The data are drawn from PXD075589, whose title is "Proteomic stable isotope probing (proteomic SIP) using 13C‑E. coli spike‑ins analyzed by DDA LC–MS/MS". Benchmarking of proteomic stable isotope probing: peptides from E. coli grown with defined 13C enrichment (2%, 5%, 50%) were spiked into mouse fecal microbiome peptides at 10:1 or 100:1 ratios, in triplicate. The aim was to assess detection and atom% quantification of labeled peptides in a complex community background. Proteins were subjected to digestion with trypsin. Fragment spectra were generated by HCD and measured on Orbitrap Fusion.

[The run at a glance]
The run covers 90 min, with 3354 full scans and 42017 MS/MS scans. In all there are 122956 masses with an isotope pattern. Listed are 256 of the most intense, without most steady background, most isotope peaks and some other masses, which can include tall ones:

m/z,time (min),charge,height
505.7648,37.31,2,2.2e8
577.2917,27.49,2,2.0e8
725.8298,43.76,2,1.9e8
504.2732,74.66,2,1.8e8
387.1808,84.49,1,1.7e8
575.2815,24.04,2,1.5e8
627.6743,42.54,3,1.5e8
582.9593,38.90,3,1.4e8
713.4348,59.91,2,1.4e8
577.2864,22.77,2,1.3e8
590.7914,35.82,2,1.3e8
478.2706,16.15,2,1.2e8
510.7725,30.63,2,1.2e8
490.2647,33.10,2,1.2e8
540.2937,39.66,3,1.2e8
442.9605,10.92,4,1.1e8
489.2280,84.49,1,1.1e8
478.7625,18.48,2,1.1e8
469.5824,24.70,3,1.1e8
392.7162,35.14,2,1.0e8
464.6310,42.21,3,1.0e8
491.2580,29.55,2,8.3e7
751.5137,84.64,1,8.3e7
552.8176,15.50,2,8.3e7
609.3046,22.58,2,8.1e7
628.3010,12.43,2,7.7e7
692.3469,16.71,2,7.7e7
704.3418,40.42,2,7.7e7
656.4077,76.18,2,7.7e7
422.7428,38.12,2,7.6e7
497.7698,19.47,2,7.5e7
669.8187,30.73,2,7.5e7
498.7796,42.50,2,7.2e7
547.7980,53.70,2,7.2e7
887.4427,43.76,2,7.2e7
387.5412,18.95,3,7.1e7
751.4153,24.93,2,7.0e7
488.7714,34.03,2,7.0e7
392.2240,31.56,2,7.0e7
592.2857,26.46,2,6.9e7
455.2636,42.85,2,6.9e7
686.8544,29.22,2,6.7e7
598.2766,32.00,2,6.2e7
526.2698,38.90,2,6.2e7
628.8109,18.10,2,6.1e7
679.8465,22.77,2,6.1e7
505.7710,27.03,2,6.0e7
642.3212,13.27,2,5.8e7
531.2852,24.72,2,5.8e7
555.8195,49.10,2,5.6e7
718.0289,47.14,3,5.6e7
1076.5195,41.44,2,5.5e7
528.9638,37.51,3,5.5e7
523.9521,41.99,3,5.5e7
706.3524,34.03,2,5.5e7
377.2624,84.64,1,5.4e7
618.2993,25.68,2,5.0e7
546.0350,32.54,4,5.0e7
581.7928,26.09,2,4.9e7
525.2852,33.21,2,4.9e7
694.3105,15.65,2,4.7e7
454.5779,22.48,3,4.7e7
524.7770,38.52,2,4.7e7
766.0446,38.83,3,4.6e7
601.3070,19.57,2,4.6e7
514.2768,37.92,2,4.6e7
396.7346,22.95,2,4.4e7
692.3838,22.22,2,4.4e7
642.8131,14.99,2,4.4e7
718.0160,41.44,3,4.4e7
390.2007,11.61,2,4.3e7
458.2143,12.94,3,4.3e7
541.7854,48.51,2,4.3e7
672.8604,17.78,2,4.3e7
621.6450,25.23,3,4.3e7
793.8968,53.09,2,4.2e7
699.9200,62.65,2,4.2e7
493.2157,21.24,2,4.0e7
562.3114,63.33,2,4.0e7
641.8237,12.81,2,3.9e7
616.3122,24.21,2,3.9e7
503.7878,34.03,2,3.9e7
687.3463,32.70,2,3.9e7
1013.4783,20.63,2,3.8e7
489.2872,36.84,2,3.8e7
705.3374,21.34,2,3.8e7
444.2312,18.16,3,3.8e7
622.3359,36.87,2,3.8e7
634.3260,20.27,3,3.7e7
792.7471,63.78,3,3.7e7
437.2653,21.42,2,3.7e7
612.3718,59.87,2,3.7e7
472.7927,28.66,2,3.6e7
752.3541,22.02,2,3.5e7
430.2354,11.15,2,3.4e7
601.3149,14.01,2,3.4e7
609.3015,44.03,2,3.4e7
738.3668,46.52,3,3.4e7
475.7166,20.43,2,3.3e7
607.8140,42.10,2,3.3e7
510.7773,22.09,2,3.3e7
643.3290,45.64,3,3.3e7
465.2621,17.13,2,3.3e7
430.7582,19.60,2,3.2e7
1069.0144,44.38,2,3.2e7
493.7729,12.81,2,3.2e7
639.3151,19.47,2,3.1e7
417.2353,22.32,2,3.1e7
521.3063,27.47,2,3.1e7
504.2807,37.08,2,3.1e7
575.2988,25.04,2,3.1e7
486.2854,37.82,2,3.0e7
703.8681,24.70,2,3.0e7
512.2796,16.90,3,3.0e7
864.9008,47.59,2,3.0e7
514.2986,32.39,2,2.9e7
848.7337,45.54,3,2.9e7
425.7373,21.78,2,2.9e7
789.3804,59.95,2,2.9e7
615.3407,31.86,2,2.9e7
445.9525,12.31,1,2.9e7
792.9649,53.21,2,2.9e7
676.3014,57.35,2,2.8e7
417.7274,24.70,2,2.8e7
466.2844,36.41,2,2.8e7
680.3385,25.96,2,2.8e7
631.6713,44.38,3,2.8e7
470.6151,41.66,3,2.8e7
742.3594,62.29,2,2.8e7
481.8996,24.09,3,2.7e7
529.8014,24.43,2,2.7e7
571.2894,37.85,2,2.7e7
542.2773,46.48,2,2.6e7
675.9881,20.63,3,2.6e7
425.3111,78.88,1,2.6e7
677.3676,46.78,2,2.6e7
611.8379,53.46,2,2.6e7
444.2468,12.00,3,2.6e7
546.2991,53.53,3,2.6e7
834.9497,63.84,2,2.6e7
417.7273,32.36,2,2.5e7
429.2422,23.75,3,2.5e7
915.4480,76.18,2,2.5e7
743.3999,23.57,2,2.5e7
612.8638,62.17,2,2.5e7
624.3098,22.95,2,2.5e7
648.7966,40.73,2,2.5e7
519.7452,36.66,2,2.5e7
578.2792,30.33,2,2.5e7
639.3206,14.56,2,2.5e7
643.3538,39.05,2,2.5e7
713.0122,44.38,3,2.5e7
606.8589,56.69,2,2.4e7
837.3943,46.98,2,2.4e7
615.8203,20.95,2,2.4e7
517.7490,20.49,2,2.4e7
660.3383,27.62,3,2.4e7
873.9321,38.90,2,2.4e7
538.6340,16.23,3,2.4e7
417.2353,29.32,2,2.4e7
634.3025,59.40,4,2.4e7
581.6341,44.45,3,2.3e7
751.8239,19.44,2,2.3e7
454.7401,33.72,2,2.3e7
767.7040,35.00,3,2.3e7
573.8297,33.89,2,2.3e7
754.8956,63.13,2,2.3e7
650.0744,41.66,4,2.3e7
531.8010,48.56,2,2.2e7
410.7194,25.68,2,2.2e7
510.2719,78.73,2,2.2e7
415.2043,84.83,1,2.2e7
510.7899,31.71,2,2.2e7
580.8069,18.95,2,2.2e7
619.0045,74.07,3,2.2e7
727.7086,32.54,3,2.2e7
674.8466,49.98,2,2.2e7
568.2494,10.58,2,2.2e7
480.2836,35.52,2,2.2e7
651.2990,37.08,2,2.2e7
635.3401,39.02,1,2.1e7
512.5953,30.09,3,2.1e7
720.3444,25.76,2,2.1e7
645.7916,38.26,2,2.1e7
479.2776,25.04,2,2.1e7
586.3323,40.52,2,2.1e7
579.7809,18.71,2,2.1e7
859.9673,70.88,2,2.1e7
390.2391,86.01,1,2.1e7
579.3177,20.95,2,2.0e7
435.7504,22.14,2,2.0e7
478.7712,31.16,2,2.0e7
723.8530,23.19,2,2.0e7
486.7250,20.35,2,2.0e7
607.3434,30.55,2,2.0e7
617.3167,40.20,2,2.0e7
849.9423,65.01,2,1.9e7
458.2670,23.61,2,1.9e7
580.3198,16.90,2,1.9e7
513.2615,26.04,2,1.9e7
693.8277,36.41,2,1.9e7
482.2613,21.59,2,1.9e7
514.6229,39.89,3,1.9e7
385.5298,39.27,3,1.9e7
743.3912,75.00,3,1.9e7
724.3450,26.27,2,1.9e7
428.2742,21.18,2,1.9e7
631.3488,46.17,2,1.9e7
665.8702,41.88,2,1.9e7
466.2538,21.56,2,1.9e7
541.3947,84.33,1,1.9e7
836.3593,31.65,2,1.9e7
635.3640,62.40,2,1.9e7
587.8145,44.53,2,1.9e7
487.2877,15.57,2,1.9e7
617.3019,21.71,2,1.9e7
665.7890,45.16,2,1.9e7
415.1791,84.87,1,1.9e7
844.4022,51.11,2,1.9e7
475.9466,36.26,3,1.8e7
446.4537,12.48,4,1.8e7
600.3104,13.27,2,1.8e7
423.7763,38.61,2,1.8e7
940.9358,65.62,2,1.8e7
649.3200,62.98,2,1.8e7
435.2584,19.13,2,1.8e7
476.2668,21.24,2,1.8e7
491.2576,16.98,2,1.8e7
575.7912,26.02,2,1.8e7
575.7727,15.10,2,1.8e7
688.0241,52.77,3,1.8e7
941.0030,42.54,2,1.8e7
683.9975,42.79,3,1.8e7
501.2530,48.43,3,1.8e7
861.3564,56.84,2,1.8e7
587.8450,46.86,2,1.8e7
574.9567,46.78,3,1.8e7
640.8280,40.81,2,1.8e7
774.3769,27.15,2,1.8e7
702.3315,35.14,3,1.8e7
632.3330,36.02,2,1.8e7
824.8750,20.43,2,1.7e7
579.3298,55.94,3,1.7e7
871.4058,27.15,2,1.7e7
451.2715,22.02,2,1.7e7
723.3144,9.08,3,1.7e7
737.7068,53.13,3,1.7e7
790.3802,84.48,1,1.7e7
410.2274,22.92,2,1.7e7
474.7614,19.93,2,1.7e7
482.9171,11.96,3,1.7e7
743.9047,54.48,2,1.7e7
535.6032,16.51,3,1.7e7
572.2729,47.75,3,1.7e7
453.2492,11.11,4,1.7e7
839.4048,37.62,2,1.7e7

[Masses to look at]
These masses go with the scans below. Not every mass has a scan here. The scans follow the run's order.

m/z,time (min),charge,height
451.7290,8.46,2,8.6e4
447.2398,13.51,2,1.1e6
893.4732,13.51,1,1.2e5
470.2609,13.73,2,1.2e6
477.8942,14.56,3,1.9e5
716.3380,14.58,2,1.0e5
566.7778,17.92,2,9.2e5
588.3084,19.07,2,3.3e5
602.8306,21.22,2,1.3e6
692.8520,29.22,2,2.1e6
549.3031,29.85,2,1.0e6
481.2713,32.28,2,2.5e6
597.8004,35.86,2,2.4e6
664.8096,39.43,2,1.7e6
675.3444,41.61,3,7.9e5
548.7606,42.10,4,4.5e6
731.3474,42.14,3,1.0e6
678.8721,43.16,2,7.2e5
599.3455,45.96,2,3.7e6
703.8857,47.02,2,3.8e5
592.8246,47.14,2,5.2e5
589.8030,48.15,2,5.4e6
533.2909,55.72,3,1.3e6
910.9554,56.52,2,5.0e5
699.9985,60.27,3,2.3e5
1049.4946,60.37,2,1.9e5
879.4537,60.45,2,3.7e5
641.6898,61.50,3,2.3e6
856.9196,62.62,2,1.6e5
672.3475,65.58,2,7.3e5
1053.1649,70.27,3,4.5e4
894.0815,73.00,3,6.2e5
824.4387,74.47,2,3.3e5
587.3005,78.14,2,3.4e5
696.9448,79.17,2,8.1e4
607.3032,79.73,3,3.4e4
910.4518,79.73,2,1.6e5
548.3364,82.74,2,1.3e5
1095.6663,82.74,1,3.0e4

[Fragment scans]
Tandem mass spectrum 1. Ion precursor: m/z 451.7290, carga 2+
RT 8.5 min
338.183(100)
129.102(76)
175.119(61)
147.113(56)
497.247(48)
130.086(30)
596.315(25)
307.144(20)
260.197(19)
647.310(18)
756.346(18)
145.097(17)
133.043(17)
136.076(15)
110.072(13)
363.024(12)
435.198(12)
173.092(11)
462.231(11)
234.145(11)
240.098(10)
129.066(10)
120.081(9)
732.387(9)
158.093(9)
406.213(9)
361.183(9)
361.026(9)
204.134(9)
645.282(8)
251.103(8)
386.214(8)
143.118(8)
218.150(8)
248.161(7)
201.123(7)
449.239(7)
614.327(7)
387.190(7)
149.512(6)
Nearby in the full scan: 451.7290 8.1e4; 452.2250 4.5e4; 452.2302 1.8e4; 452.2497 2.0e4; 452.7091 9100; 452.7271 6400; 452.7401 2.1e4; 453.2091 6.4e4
Best candidate: RPQDVC(cam)K
Probability correct: 50%
Fragment annotation: y1-H2O 129.102, y1-NH3 130.086, imm. C(cam) 133.043, y1 147.113, y2 307.144, y3 406.213, b4 497.247, b5 596.315, b6 756.346

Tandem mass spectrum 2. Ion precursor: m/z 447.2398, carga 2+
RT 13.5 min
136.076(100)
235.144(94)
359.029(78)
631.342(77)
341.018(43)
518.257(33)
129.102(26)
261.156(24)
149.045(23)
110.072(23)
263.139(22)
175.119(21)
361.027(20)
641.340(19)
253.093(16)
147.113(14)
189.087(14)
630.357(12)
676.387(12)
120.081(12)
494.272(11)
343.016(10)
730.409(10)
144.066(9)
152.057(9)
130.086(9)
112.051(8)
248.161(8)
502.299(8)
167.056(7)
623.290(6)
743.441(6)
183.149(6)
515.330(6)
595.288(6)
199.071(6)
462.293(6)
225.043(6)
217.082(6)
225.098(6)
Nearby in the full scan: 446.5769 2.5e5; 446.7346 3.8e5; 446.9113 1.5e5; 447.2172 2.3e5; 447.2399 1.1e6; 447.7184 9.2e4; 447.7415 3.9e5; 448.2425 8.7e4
Best candidate: YVLAGEGGK
Probability correct: 99%
Fragment annotation: y1-H2O 129.102, y1-NH3 130.086, imm. Y 136.076, y1 147.113, a2 235.144, y3 261.156, b2 263.139, y6 518.257, y7 631.342, y8 730.409

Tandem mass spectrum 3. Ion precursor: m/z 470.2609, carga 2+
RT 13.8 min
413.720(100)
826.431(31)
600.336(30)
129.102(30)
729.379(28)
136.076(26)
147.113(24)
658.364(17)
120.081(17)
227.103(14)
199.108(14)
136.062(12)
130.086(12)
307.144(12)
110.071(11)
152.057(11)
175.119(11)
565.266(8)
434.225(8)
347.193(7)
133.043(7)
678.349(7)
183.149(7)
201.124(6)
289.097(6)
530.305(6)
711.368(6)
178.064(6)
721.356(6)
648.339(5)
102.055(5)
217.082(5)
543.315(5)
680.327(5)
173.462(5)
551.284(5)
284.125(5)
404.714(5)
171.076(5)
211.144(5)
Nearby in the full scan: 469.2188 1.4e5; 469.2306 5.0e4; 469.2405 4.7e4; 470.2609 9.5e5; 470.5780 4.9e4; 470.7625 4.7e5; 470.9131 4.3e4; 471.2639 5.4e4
Best candidate: IPEGPVAEK
Probability correct: 95%
Fragment annotation: imm. E 102.055, y1-H2O 129.102, y1-NH3 130.086, y1 147.113, a2 183.149, PE-CO internal 199.108, b2 211.144, PE internal 227.103, PEG internal 284.125, y3 347.193, y8-H2O^2 404.714, y8^2 413.720, y5 543.315, PEGPVA internal 551.284, y6 600.336, y7-H2O 711.368, y7 729.379, y8 826.431

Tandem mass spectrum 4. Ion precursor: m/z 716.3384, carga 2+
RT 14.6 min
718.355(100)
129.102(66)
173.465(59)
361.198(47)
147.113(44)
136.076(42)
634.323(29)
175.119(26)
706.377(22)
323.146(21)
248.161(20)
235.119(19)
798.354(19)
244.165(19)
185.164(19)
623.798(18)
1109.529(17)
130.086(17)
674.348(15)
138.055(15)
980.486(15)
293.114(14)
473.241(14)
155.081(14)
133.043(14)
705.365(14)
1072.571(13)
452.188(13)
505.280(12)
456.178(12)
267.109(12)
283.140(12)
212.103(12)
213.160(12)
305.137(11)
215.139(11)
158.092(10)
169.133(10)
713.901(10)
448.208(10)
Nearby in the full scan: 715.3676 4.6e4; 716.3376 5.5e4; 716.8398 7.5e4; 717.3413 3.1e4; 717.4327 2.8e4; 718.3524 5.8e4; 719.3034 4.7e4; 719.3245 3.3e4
Best candidate: NAHEQFAPASMTK
Probability correct: 99%
Fragment annotation: y1-H2O 129.102, y1-NH3 130.086, y1 147.113, a2 158.092, y2 248.161, b3-H2O 305.137, b3 323.146, b8^2 448.208, b4 452.188, y11^2 623.798, y6 634.323, y7 705.365, b7 798.354, y9 980.486, y10 1109.529

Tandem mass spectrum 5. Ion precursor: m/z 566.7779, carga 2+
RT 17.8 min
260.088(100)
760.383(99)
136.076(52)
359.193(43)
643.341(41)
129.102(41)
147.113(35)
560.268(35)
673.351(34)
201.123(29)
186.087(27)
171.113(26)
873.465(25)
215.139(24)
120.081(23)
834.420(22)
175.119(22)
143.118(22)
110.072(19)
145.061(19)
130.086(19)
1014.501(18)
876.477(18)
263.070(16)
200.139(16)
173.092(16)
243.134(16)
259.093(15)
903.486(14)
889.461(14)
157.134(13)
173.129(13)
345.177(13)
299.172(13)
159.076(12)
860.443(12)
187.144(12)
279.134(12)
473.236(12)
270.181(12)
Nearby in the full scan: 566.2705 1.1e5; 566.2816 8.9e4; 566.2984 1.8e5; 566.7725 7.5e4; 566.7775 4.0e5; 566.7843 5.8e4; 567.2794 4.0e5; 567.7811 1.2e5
Best candidate: SGDLSLSNPDK
Probability correct: 99%
Fragment annotation: y1-H2O 129.102, y1-NH3 130.086, b2 145.061, y1 147.113, LS-CO internal 173.129, LS internal 201.123, b3 260.088, y3 359.193, y4 473.236, y5 560.268, y6 673.351, y7 760.383, y8 873.465

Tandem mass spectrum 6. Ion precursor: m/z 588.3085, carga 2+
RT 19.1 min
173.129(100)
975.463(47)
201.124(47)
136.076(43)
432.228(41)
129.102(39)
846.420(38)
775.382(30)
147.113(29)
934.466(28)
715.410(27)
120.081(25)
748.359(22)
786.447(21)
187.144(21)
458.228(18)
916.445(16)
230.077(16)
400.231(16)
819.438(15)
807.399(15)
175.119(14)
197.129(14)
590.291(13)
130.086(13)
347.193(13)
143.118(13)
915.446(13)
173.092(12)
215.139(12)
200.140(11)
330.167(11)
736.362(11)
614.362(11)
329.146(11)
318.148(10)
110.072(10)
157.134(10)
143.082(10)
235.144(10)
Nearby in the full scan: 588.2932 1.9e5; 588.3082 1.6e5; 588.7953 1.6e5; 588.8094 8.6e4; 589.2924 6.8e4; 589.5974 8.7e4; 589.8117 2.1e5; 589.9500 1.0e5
Best candidate: AAVDSGVC(cam)VVAK
Probability correct: 90%
Fragment annotation: y1-H2O 129.102, y1-NH3 130.086, b2 143.082, y1 147.113, y2-H2O 200.140, y2-NH3 201.124, y8 819.438, y9-H2O 916.445, y9 934.466

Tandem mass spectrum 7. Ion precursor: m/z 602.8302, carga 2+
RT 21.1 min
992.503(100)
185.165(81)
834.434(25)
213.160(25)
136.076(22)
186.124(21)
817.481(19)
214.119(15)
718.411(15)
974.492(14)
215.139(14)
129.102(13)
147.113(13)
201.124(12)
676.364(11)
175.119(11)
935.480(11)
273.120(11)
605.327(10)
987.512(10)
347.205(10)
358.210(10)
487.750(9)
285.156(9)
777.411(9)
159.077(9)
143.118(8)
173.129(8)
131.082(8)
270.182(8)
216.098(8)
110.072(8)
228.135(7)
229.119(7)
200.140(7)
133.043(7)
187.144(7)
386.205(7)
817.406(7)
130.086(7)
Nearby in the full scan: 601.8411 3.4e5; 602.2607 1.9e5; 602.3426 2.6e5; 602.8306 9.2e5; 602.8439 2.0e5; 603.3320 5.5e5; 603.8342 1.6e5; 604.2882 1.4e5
Best candidate: VIGTGTTLDTAR
Probability correct: 99%
Fragment annotation: y1 175.119, a2 185.165, TL-CO internal 187.144, LD-CO internal 201.124, b2 213.160, TL internal 215.139, LD internal 229.119, b3 270.182, y3 347.205, y10-H2O^2 487.750, y6 676.364, y7 777.411, y8-NH3 817.406, y8 834.434, y9 935.480, y10-H2O 974.492, y10 992.503
Probable second peptide in the scan: SAGGIVLTGSAAAK (2+), giving y1 147.113, b2 159.077, b3 216.098, b4 273.120, b5 386.205, y7 605.327, y8 718.411, y9 817.481

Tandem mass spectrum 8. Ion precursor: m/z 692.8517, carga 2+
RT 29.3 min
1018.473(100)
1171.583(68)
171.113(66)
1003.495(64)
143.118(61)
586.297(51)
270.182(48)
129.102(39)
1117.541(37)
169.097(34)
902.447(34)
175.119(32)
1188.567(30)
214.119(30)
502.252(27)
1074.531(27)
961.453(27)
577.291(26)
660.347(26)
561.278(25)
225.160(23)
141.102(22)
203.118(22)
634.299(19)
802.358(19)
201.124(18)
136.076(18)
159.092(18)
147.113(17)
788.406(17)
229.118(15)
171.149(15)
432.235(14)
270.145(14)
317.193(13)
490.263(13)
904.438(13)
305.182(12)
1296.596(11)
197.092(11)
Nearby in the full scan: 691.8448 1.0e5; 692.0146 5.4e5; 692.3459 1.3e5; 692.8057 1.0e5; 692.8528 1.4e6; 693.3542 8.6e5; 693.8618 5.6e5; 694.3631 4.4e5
Best candidate: VNPATNQVEAWR
Probability correct: 99%
Fragment annotation: PA-CO internal 141.102, imm. W 159.092, PA internal 169.097, y1 175.119, b2-NH3 197.092, VE-CO internal 201.124, b2 214.119, VE internal 229.118, PAT internal 270.145, y3 432.235, y8^2 502.252, y4 561.278, y10-H2O^2 577.291, y10^2 586.297, y5 660.347, y6 788.406, y7 902.447, y8 1003.495, y9 1074.531, y10 1171.583

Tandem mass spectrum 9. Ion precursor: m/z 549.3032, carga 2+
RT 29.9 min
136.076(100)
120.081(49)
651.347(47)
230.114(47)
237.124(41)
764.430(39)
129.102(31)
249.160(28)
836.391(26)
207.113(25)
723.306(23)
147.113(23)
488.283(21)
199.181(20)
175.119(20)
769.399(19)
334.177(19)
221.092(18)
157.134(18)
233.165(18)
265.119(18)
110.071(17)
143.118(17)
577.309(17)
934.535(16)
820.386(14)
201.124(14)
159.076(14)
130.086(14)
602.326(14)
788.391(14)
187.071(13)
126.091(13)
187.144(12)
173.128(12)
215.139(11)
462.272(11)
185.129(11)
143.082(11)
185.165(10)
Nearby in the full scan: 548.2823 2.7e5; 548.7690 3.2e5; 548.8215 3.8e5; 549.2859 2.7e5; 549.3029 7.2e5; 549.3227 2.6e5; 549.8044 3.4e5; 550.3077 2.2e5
Best candidate: YGLIYGGVQK
Probability correct: 99%
Fragment annotation: y1-H2O 129.102, y1-NH3 130.086, imm. Y 136.076, y1 147.113, b2 221.092, b3 334.177, y5 488.283, y6 651.347, y7 764.430, y9 934.535

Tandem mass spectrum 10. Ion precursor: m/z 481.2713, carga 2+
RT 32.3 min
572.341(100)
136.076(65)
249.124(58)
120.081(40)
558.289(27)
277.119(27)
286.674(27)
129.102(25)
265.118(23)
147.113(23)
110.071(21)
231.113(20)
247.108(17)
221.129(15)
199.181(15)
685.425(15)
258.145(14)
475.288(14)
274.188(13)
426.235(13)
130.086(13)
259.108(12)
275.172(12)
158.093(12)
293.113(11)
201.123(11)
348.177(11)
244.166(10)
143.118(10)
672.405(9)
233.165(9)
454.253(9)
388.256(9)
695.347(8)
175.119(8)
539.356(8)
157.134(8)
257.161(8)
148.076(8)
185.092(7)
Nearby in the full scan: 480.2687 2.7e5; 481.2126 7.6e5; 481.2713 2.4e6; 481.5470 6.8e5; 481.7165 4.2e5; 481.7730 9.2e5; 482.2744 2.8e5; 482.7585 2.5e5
Best candidate: EFIPSIQK
Probability correct: 95%
Fragment annotation: imm. F 120.081, y1-H2O 129.102, y1-NH3 130.086, y1 147.113, PS internal 185.092, SI internal 201.123, a2 249.124, y2-H2O 257.161, y2-NH3 258.145, b2-H2O 259.108, y2 275.172, b2 277.119, y5^2 286.674, y3 388.256, PSIQ internal 426.235, y4 475.288, y5 572.341, y6 685.425

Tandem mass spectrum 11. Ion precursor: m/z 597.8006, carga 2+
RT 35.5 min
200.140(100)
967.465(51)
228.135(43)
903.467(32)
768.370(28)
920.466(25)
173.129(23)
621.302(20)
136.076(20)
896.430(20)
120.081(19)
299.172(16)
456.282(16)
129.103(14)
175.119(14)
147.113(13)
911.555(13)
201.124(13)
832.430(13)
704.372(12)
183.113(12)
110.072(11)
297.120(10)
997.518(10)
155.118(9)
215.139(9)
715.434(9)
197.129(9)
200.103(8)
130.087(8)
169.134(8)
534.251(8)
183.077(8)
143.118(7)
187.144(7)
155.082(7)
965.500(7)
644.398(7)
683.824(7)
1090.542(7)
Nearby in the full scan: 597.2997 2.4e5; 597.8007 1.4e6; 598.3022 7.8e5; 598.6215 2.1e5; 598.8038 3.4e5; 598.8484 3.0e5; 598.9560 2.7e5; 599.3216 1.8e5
Best candidate: NIAQFGEM(ox)IR
Probability correct: 99%
Fragment annotation: imm. F 120.081, y1 175.119, AQ internal 200.103, a2 200.140, b2 228.135, b3 299.172, y5 621.302, y6-CH4SO 704.372, y6 768.370, y7-CH4SO 832.430, y7 896.430, y8-CH4SO 903.467, y8 967.465

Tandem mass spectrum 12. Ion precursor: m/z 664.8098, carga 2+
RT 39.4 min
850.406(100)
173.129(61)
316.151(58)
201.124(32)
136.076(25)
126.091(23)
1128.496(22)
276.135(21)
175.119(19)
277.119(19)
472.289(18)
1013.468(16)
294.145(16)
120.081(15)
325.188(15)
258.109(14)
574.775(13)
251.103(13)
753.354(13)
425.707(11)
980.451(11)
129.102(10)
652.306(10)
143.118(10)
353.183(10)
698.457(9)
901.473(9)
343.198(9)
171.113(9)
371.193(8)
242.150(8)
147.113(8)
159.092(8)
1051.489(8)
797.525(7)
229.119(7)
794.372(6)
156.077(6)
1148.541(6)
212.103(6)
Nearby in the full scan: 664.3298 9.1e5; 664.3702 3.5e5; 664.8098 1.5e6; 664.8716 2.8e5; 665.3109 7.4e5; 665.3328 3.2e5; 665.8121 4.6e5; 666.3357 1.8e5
Best candidate: SLDYPTSAFGDR
Probability correct: 99%
Fragment annotation: imm. F 120.081, imm. Y 136.076, a2 173.129, y1 175.119, b2 201.124, LD internal 229.119, AFG internal 276.135, b3 316.151, y8^2 425.707, y6 652.306, y7 753.354, y8 850.406, y9 1013.468, y10 1128.496

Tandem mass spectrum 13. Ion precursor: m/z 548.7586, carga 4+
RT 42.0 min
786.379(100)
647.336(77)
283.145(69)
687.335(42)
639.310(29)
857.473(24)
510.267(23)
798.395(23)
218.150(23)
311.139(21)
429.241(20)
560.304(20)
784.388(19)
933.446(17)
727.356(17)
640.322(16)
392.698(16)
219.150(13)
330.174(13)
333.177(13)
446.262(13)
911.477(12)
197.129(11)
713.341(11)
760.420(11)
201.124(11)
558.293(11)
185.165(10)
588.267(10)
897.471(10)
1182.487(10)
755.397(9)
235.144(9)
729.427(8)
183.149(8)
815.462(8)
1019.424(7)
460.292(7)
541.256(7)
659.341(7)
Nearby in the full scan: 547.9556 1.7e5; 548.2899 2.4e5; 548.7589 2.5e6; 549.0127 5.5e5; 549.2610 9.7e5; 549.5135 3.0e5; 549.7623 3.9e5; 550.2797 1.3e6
Best candidate: VYDLHGSC(cam)SYVLASVC(cam)HPK
Probability correct: 90%
Fragment annotation: a2 235.144, y4 541.256, y5 640.322, y6 727.356, y7 798.395, y8 911.477, b9 1019.424, b10 1182.487

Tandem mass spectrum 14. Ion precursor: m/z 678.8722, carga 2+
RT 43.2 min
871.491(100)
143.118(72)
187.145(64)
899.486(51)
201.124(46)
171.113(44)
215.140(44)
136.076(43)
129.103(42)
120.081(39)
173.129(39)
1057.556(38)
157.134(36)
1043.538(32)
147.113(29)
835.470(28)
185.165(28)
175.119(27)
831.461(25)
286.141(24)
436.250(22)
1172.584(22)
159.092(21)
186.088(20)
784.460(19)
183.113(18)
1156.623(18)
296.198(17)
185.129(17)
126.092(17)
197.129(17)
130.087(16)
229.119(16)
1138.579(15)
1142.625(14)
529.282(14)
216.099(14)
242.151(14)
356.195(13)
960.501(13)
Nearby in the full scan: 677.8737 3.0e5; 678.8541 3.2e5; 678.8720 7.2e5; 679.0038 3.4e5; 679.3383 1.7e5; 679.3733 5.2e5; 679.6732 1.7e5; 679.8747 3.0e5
Best candidate: VTLGDPGIEQSLK
Probability correct: 90%
Fragment annotation: y1-H2O 129.103, y1-NH3 130.087, y1 147.113, a2 173.129, b2-H2O 183.113, b2 201.124, LGD internal 286.141, b3-H2O 296.198, y8^2 436.250, y8 871.491, y10 1043.538, y11 1156.623

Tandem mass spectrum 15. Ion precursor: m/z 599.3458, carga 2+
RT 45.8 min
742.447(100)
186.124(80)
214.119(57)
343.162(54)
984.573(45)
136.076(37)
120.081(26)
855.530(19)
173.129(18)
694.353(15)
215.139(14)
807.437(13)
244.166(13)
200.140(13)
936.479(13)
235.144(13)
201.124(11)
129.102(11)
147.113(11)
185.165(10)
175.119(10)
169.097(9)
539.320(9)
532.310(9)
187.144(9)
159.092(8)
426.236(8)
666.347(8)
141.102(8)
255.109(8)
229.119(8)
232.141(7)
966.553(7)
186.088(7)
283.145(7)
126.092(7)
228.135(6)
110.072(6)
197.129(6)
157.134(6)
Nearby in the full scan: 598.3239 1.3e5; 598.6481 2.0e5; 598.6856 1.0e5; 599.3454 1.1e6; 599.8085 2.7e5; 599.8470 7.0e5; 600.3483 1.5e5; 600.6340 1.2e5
Best candidate: NVEIPLSQLGK
Probability correct: 99%
Fragment annotation: y1-H2O 129.102, y1 147.113, LS-CO internal 173.129, a2 186.124, LS internal 201.124, b2 214.119, VE internal 229.119, b3 343.162, PLSQ internal 426.236, y5 532.310, PLSQL internal 539.320, y7 742.447, y8 855.530, y9 984.573

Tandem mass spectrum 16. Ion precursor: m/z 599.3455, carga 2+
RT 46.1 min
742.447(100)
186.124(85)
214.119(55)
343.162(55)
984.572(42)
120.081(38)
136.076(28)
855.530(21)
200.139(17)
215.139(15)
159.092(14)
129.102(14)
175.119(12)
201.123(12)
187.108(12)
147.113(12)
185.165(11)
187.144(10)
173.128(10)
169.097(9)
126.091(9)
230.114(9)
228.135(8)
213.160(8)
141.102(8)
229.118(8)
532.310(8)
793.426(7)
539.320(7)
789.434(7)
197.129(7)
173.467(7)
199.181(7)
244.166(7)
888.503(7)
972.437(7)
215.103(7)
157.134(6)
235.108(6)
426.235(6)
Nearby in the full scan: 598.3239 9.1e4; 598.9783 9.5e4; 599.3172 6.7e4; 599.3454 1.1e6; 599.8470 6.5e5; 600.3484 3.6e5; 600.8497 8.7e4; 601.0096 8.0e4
The same precursor as scan 15 and at about the same time. The peaks in common include scan 15's b2, b3, y1, y5, y7, y8 and y9.
Best candidate: NVEIPLSQLGK
Probability correct: 99%
Fragment annotation: y1-H2O 129.102, y1 147.113, LS-CO internal 173.128, a2 186.124, y2-NH3 187.108, LS internal 201.123, b2 214.119, VE internal 229.118, b3 343.162, PLSQ internal 426.235, y5 532.310, PLSQL internal 539.320, y7 742.447, y8 855.530, y9 984.572

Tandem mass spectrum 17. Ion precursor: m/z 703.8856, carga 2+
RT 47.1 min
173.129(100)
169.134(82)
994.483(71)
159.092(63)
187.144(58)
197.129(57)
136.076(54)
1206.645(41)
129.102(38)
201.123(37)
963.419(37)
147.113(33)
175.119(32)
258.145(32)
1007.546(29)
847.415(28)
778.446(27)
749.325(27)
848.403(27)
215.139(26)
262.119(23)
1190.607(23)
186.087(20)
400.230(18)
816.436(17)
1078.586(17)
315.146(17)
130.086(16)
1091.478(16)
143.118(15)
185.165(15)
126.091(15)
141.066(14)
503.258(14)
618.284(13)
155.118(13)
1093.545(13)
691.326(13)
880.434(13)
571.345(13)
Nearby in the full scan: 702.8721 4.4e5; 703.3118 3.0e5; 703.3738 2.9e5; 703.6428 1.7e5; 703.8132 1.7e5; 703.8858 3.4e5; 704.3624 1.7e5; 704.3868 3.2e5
Best candidate: TVGAATQGLANYLK
Probability correct: 90%
Fragment annotation: y1-H2O 129.102, y1-NH3 130.086, imm. Y 136.076, y1 147.113, a2 173.129, b2 201.123, b3 258.145, y7 778.446, y9 1007.546, y10 1078.586, y12 1206.645

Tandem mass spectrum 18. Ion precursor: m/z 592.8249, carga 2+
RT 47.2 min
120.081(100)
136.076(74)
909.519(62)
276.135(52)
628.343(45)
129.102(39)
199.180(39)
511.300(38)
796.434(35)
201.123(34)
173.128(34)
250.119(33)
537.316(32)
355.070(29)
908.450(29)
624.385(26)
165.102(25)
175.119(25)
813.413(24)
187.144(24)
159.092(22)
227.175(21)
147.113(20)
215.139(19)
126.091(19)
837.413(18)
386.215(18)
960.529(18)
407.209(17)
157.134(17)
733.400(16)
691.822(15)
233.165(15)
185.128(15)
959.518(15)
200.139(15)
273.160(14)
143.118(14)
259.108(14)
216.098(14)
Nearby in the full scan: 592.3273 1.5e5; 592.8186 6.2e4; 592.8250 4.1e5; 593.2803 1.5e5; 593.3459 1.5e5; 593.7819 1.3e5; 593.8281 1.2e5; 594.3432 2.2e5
Best candidate: FQLGDIPAAPR
Probability correct: 99%
Fragment annotation: imm. F 120.081, y1 175.119, b2-NH3 259.108, b2 276.135, y5 511.300, y6 624.385, y8 796.434, y9 909.519

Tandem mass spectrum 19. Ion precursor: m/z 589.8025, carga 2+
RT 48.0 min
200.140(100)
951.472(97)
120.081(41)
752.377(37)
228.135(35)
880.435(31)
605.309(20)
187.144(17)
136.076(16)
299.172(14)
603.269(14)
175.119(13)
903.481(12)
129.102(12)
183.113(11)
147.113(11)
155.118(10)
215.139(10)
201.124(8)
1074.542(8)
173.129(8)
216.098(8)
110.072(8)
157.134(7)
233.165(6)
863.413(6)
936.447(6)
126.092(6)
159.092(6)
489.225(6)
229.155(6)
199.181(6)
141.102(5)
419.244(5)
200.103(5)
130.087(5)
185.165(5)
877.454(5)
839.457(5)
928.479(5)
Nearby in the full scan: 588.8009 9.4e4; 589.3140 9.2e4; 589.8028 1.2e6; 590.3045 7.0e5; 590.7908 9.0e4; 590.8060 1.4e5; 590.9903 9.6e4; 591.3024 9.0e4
Relative to scan 11, the neutral mass is about 16.00 Da lighter. Recurring here: scan 11's b2, b3 and y1. Shifted by that mass: scan 11's y5 to 605.309, y6 to 752.377, y7 to 880.435, y8 to 951.472.
Best candidate: NIAQFGEMIR
Probability correct: 99%
Fragment annotation: imm. F 120.081, y1 175.119, AQ internal 200.103, a2 200.140, b2 228.135, b3 299.172, y3 419.244, y5 605.309, y6 752.377, y7-NH3 863.413, y7 880.435, y8 951.472

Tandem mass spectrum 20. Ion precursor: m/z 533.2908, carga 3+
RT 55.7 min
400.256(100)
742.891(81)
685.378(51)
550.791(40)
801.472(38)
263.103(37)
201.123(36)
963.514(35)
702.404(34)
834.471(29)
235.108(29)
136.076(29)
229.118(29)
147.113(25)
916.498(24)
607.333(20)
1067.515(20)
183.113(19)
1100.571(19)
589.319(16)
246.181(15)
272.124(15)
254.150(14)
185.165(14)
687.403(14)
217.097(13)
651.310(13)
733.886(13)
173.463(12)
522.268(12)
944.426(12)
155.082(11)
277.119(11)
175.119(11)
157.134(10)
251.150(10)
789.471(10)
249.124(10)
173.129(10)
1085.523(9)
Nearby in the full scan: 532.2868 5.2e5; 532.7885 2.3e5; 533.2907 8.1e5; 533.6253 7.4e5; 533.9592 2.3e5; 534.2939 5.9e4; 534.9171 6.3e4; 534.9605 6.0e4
Best candidate: IDGVLHEFSSIPGVK
Probability correct: 99%
Fragment annotation: y1 147.113, PG internal 155.082, a2 201.123, FS-H2O internal 217.097, b2 229.118, FS internal 235.108, y2 246.181, EF-CO internal 249.124, LH internal 251.150, PGV internal 254.150, DGV internal 272.124, EF internal 277.119, y4 400.256, y10^2 550.791, y11^2 607.333, y13^2 685.378, y7 687.403, y14-H2O^2 733.886, y14^2 742.891, y8 834.471, y9 963.514, b10-H2O 1067.515, b10 1085.523, y10 1100.571

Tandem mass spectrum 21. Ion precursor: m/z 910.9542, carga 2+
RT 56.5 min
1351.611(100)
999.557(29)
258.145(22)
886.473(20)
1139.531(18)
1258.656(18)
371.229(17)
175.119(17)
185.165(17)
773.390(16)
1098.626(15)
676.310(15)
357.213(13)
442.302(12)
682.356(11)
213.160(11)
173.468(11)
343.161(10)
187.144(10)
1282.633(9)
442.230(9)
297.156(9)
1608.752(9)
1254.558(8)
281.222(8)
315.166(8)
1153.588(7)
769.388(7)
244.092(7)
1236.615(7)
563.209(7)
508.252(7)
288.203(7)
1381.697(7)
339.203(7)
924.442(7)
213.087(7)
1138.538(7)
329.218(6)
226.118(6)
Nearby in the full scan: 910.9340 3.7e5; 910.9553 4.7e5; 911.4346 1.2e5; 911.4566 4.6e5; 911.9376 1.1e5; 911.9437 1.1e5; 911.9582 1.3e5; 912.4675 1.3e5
Best candidate: LVSGLPDTNSSLEAFDR
Probability correct: 99%
Fragment annotation: y1 175.119, a2 185.165, PD internal 213.087, b2 213.160, SGL internal 258.145, a4 329.218, b4-H2O 339.203, b4 357.213, y4 508.252, y12^2 676.310, y8 924.442, y10 1139.531, y11 1254.558, y12 1351.611, y15 1608.752
Probable second peptide in the scan: FDDNAC(cam)VLLNNAGEIR (2+), giving y2 288.203, b5 563.209, y7 773.390, y8 886.473, y9 999.557, y10 1098.626, y11 1258.656

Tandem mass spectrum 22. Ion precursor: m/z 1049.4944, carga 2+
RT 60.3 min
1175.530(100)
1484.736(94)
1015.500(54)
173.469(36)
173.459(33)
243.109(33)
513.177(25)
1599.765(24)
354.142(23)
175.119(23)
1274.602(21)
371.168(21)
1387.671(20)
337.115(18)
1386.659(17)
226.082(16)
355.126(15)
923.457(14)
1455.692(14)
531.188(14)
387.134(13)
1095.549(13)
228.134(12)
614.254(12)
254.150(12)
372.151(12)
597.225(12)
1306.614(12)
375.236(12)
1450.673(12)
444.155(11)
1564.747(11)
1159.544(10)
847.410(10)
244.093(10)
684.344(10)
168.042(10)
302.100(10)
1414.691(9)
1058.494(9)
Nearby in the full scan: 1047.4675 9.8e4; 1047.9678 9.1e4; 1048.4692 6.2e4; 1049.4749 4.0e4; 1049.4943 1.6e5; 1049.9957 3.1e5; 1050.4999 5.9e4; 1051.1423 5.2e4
Best candidate: NQQQDPLVC(cam)PAYQAYFR
Probability correct: 99%
Fragment annotation: y1 175.119, b2-NH3 226.082, b2 243.109, QD internal 244.093, b3-NH3 354.142, b3 371.168, QQD internal 372.151, b5-NH3 597.225, b5 614.254, y5 684.344, y6 847.410, b8 923.457, y8 1015.500, y9 1175.530, y10 1274.602, y11 1387.671, y12 1484.736, y13 1599.765

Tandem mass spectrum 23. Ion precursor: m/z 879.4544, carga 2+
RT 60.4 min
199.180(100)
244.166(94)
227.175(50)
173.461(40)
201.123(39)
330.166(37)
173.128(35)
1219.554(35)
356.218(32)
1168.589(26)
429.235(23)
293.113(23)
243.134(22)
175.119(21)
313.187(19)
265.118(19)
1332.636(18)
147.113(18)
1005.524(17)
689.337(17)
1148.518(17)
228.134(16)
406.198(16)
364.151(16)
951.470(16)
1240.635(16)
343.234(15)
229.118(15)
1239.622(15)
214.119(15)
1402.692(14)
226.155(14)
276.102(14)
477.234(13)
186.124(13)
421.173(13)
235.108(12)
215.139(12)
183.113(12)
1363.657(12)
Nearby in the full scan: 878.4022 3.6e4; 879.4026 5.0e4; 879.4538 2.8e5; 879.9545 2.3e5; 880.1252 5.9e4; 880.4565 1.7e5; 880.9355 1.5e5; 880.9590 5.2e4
Best candidate: LIEYAYEQYELVPK
Probability correct: 99%
Fragment annotation: y1 147.113, a2 199.180, y2-H2O 226.155, b2 227.175, y2 244.166, y3 343.234, b3 356.218, EYA internal 364.151, IEY internal 406.198, YEQ internal 421.173, IEYA internal 477.234, y8 1005.524, y9 1168.589, y10 1239.622, y10 M+1 1240.635, y11 1402.692

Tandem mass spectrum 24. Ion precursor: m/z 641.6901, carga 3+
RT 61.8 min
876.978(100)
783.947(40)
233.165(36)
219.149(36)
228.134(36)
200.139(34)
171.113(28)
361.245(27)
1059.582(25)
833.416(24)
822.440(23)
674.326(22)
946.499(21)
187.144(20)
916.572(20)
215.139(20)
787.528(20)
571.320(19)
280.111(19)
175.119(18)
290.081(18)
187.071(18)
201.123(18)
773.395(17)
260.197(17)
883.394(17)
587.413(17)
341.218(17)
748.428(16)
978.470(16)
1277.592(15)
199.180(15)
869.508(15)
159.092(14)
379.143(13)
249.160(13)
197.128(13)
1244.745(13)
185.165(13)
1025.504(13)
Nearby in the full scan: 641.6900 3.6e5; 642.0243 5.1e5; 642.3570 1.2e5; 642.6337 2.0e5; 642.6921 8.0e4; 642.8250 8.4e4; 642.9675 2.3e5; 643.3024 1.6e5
Best candidate: GLGEAGGHSQIESILITIK
Probability correct: 99%
Fragment annotation: b2 171.113, GE internal 187.071, IT-CO internal 187.144, IT-H2O internal 197.128, a3 200.139, SI internal 201.123, IT internal 215.139, b3 228.134, y2 260.197, y3 361.245, y5 587.413, y14^2 748.428, b16-NH3^2 773.395, y15^2 783.947, y7 787.528, y17^2 876.978, y8 916.572, y11 1244.745

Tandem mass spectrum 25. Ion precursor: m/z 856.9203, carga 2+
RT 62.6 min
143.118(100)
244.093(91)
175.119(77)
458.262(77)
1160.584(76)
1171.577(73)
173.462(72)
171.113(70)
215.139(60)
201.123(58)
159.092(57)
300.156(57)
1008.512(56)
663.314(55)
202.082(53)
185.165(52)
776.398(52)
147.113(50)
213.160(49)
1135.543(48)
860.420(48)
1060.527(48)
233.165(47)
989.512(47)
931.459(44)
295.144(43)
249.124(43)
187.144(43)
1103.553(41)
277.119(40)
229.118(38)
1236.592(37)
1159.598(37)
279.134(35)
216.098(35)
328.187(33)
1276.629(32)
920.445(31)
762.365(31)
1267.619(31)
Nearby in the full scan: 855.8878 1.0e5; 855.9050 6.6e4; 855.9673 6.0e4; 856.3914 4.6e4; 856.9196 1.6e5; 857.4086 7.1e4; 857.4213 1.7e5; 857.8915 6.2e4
Best candidate: GIEFYNNVINEC(cam)LK
Probability correct: 99%
Fragment annotation: a2 143.118, y1 147.113, b2 171.113, b3 300.156, y5 663.314, y6 776.398, y8 989.512, y9 1103.553

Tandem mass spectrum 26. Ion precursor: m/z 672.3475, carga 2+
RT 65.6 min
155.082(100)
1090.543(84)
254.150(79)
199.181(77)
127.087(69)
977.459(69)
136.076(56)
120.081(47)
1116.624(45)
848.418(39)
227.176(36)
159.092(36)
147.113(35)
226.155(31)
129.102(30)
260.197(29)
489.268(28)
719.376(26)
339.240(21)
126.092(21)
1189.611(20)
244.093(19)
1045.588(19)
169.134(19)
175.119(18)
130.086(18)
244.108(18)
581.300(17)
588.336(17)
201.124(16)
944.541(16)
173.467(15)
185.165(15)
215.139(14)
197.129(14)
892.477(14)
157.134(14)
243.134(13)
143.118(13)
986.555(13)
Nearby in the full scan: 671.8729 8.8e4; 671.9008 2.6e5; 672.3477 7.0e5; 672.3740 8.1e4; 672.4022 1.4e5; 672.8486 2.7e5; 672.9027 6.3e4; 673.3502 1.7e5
Best candidate: GPVLEEMVNDLK
Probability correct: 99%
Fragment annotation: a2 127.087, y1-H2O 129.102, y1-NH3 130.086, y1 147.113, b2 155.082, PV-CO internal 169.134, PV internal 197.129, LE-CO internal 215.139, a3 226.155, LE internal 243.134, b3 254.150, y2 260.197, y4 489.268, y5 588.336, y6 719.376, y7 848.418, y8 977.459, y9 1090.543, y10 1189.611

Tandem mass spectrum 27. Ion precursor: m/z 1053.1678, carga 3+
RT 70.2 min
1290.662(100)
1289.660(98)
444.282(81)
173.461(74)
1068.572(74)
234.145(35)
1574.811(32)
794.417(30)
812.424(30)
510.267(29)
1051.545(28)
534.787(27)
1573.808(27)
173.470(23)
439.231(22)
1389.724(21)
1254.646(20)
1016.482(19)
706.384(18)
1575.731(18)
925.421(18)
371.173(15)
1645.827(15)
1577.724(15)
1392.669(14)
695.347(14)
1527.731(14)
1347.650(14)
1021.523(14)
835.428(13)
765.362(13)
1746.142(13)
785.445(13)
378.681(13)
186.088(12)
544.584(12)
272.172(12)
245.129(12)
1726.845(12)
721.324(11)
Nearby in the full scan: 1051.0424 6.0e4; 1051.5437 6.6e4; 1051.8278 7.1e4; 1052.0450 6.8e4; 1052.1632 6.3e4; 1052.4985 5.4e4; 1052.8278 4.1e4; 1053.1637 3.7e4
Best candidate: unassigned

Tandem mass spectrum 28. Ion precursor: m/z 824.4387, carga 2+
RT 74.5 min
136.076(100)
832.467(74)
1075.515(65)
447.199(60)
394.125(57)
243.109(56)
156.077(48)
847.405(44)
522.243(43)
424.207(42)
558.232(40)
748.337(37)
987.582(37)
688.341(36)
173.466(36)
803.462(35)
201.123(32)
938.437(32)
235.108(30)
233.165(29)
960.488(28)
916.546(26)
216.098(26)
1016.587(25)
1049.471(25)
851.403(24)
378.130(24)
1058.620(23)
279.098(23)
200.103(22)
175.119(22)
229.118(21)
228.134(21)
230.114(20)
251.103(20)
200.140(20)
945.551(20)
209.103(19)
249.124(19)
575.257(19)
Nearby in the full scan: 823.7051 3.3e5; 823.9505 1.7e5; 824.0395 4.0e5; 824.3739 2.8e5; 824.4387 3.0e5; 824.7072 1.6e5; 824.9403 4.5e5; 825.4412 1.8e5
Best candidate: HAAQNPEVLDITNLI
Probability correct: 90%
Fragment annotation: b2 209.103, b8^2 424.207, b5 522.243, b7 748.337, b8 847.405, b9 960.488, b10 1075.515

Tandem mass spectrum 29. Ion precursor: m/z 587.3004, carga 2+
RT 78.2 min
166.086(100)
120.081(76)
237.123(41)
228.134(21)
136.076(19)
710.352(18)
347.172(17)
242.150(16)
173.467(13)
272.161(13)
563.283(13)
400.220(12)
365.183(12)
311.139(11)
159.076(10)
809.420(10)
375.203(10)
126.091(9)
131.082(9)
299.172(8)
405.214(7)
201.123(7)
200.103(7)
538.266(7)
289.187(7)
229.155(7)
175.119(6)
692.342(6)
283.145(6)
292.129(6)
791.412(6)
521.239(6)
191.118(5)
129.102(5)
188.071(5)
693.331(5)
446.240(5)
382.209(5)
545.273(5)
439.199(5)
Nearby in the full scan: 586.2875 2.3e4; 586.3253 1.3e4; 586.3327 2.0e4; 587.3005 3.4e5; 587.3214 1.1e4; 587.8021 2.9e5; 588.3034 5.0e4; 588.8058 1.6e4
Best candidate: SALQYFVQAF
Probability correct: 99%
Fragment annotation: imm. F 120.081, a2 131.082, imm. Y 136.076, b2 159.076, y1 166.086, QA internal 200.103, VQ internal 228.134, y2 237.123, LQ internal 242.150, b3 272.161, YF-CO internal 283.145, QY internal 292.129, VQA internal 299.172, YF internal 311.139, y3-H2O 347.172, y3 365.183, FVQ internal 375.203, b4-H2O 382.209, b4 400.220, LQY internal 405.214, QYF internal 439.199, y4-H2O 446.240, QYFV internal 538.266, b5-H2O 545.273, b5 563.283, b6-H2O 692.342, b6-NH3 693.331, b6 710.352, b7-H2O 791.412, b7 809.420

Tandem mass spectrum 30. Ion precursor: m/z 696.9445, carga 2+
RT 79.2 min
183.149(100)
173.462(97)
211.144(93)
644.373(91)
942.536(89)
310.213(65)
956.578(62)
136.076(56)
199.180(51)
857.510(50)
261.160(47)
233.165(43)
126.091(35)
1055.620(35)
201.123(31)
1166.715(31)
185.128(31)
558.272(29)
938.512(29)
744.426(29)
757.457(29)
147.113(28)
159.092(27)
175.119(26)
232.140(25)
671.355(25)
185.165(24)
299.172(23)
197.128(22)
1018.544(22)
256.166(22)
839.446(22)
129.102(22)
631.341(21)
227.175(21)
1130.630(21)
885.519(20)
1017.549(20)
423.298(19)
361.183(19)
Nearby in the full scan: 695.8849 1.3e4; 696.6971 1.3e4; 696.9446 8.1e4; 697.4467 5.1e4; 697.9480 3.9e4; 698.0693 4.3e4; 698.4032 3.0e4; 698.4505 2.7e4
Best candidate: LIPLVILNALEGK
Probability correct: 95%
Fragment annotation: y1-H2O 129.102, y1 147.113, a2 199.180, b2 227.175, y6 631.341, y7 744.426, y8 857.510, y9 956.578, y11 1166.715

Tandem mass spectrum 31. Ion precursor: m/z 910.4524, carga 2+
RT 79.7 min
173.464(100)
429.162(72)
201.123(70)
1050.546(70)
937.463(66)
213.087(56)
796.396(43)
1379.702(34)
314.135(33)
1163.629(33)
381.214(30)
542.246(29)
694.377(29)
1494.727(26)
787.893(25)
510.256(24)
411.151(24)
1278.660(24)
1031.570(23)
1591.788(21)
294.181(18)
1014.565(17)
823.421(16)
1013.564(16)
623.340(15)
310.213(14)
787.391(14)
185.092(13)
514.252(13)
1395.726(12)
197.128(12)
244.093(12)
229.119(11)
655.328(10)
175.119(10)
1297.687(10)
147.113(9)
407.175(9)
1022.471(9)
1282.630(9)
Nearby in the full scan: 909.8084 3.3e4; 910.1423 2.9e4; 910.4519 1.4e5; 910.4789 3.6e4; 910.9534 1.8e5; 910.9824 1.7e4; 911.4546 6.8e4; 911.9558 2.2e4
Best candidate: DLPDTDLLNEALESFK
Probability correct: 99%
Fragment annotation: y1 147.113, PD-CO internal 185.092, a2 201.123, PD internal 213.087, b2 229.119, NE internal 244.093, y2 294.181, PDT internal 314.135, y3 381.214, PDTD internal 429.162, y4 510.256, a5 514.252, b5 542.246, y5 623.340, PDTDLL internal 655.328, y6 694.377, y14-H2O^2 787.391, y14-H2O^2 M+1 787.893, y14^2 796.396, y7 823.421, y8 937.463, y9 1050.546, y10 1163.629, y11 1278.660, y12 1379.702, y13 1494.727, y14 1591.788

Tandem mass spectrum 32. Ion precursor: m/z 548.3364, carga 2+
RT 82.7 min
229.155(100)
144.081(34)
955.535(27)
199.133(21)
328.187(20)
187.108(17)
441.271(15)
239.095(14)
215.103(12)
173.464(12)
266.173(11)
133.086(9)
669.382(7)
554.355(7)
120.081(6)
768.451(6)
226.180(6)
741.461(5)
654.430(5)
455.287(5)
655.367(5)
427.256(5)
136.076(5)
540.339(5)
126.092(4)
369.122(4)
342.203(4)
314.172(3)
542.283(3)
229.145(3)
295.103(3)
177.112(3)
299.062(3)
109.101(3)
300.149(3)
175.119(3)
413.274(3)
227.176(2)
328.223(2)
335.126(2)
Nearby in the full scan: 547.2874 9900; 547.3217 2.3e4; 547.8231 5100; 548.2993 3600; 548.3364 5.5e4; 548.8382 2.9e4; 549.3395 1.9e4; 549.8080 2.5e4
Best candidate: DVLLLDVVPL
Probability correct: 99%
Fragment annotation: a2 187.108, b2 215.103, LL internal 227.176, y2 229.155, DVV internal 314.172, b3 328.187, y3 328.223, LLD internal 342.203, a4 413.274, LDVV internal 427.256, b4 441.271, LLLD internal 455.287, b5 554.355, b6 669.382, b7 768.451

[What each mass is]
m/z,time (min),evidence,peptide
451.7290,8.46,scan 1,RPQDVC(cam)K (only a guess)
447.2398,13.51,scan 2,YVLAGEGGK
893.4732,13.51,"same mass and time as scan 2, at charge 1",YVLAGEGGK
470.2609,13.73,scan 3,IPEGPVAEK
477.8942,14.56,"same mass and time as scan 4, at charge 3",NAHEQFAPASMTK
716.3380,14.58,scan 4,NAHEQFAPASMTK
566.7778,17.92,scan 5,SGDLSLSNPDK
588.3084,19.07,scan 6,AAVDSGVC(cam)VVAK
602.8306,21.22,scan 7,VIGTGTTLDTAR
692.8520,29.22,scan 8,VNPATNQVEAWR
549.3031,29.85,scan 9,YGLIYGGVQK
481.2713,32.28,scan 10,EFIPSIQK
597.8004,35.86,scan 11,NIAQFGEM(ox)IR
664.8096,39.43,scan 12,SLDYPTSAFGDR
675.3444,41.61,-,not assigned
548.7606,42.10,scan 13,VYDLHGSC(cam)SYVLASVC(cam)HPK
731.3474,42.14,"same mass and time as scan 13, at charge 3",VYDLHGSC(cam)SYVLASVC(cam)HPK
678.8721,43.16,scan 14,VTLGDPGIEQSLK
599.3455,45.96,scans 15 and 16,NVEIPLSQLGK
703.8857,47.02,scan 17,TVGAATQGLANYLK
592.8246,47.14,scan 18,FQLGDIPAAPR
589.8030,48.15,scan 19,NIAQFGEMIR
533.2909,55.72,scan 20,IDGVLHEFSSIPGVK
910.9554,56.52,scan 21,LVSGLPDTNSSLEAFDR
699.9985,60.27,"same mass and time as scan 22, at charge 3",NQQQDPLVC(cam)PAYQAYFR
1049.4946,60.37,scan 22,NQQQDPLVC(cam)PAYQAYFR
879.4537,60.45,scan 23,LIEYAYEQYELVPK
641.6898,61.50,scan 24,GLGEAGGHSQIESILITIK
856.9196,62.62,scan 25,GIEFYNNVINEC(cam)LK
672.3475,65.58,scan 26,GPVLEEMVNDLK
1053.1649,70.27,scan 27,not assigned
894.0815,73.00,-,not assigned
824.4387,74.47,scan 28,HAAQNPEVLDITNLI
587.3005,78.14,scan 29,SALQYFVQAF
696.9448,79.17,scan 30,LIPLVILNALEGK
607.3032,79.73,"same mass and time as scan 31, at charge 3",DLPDTDLLNEALESFK
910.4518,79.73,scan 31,DLPDTDLLNEALESFK
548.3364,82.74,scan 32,DVLLLDVVPL
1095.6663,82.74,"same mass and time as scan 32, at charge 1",DVLLLDVVPL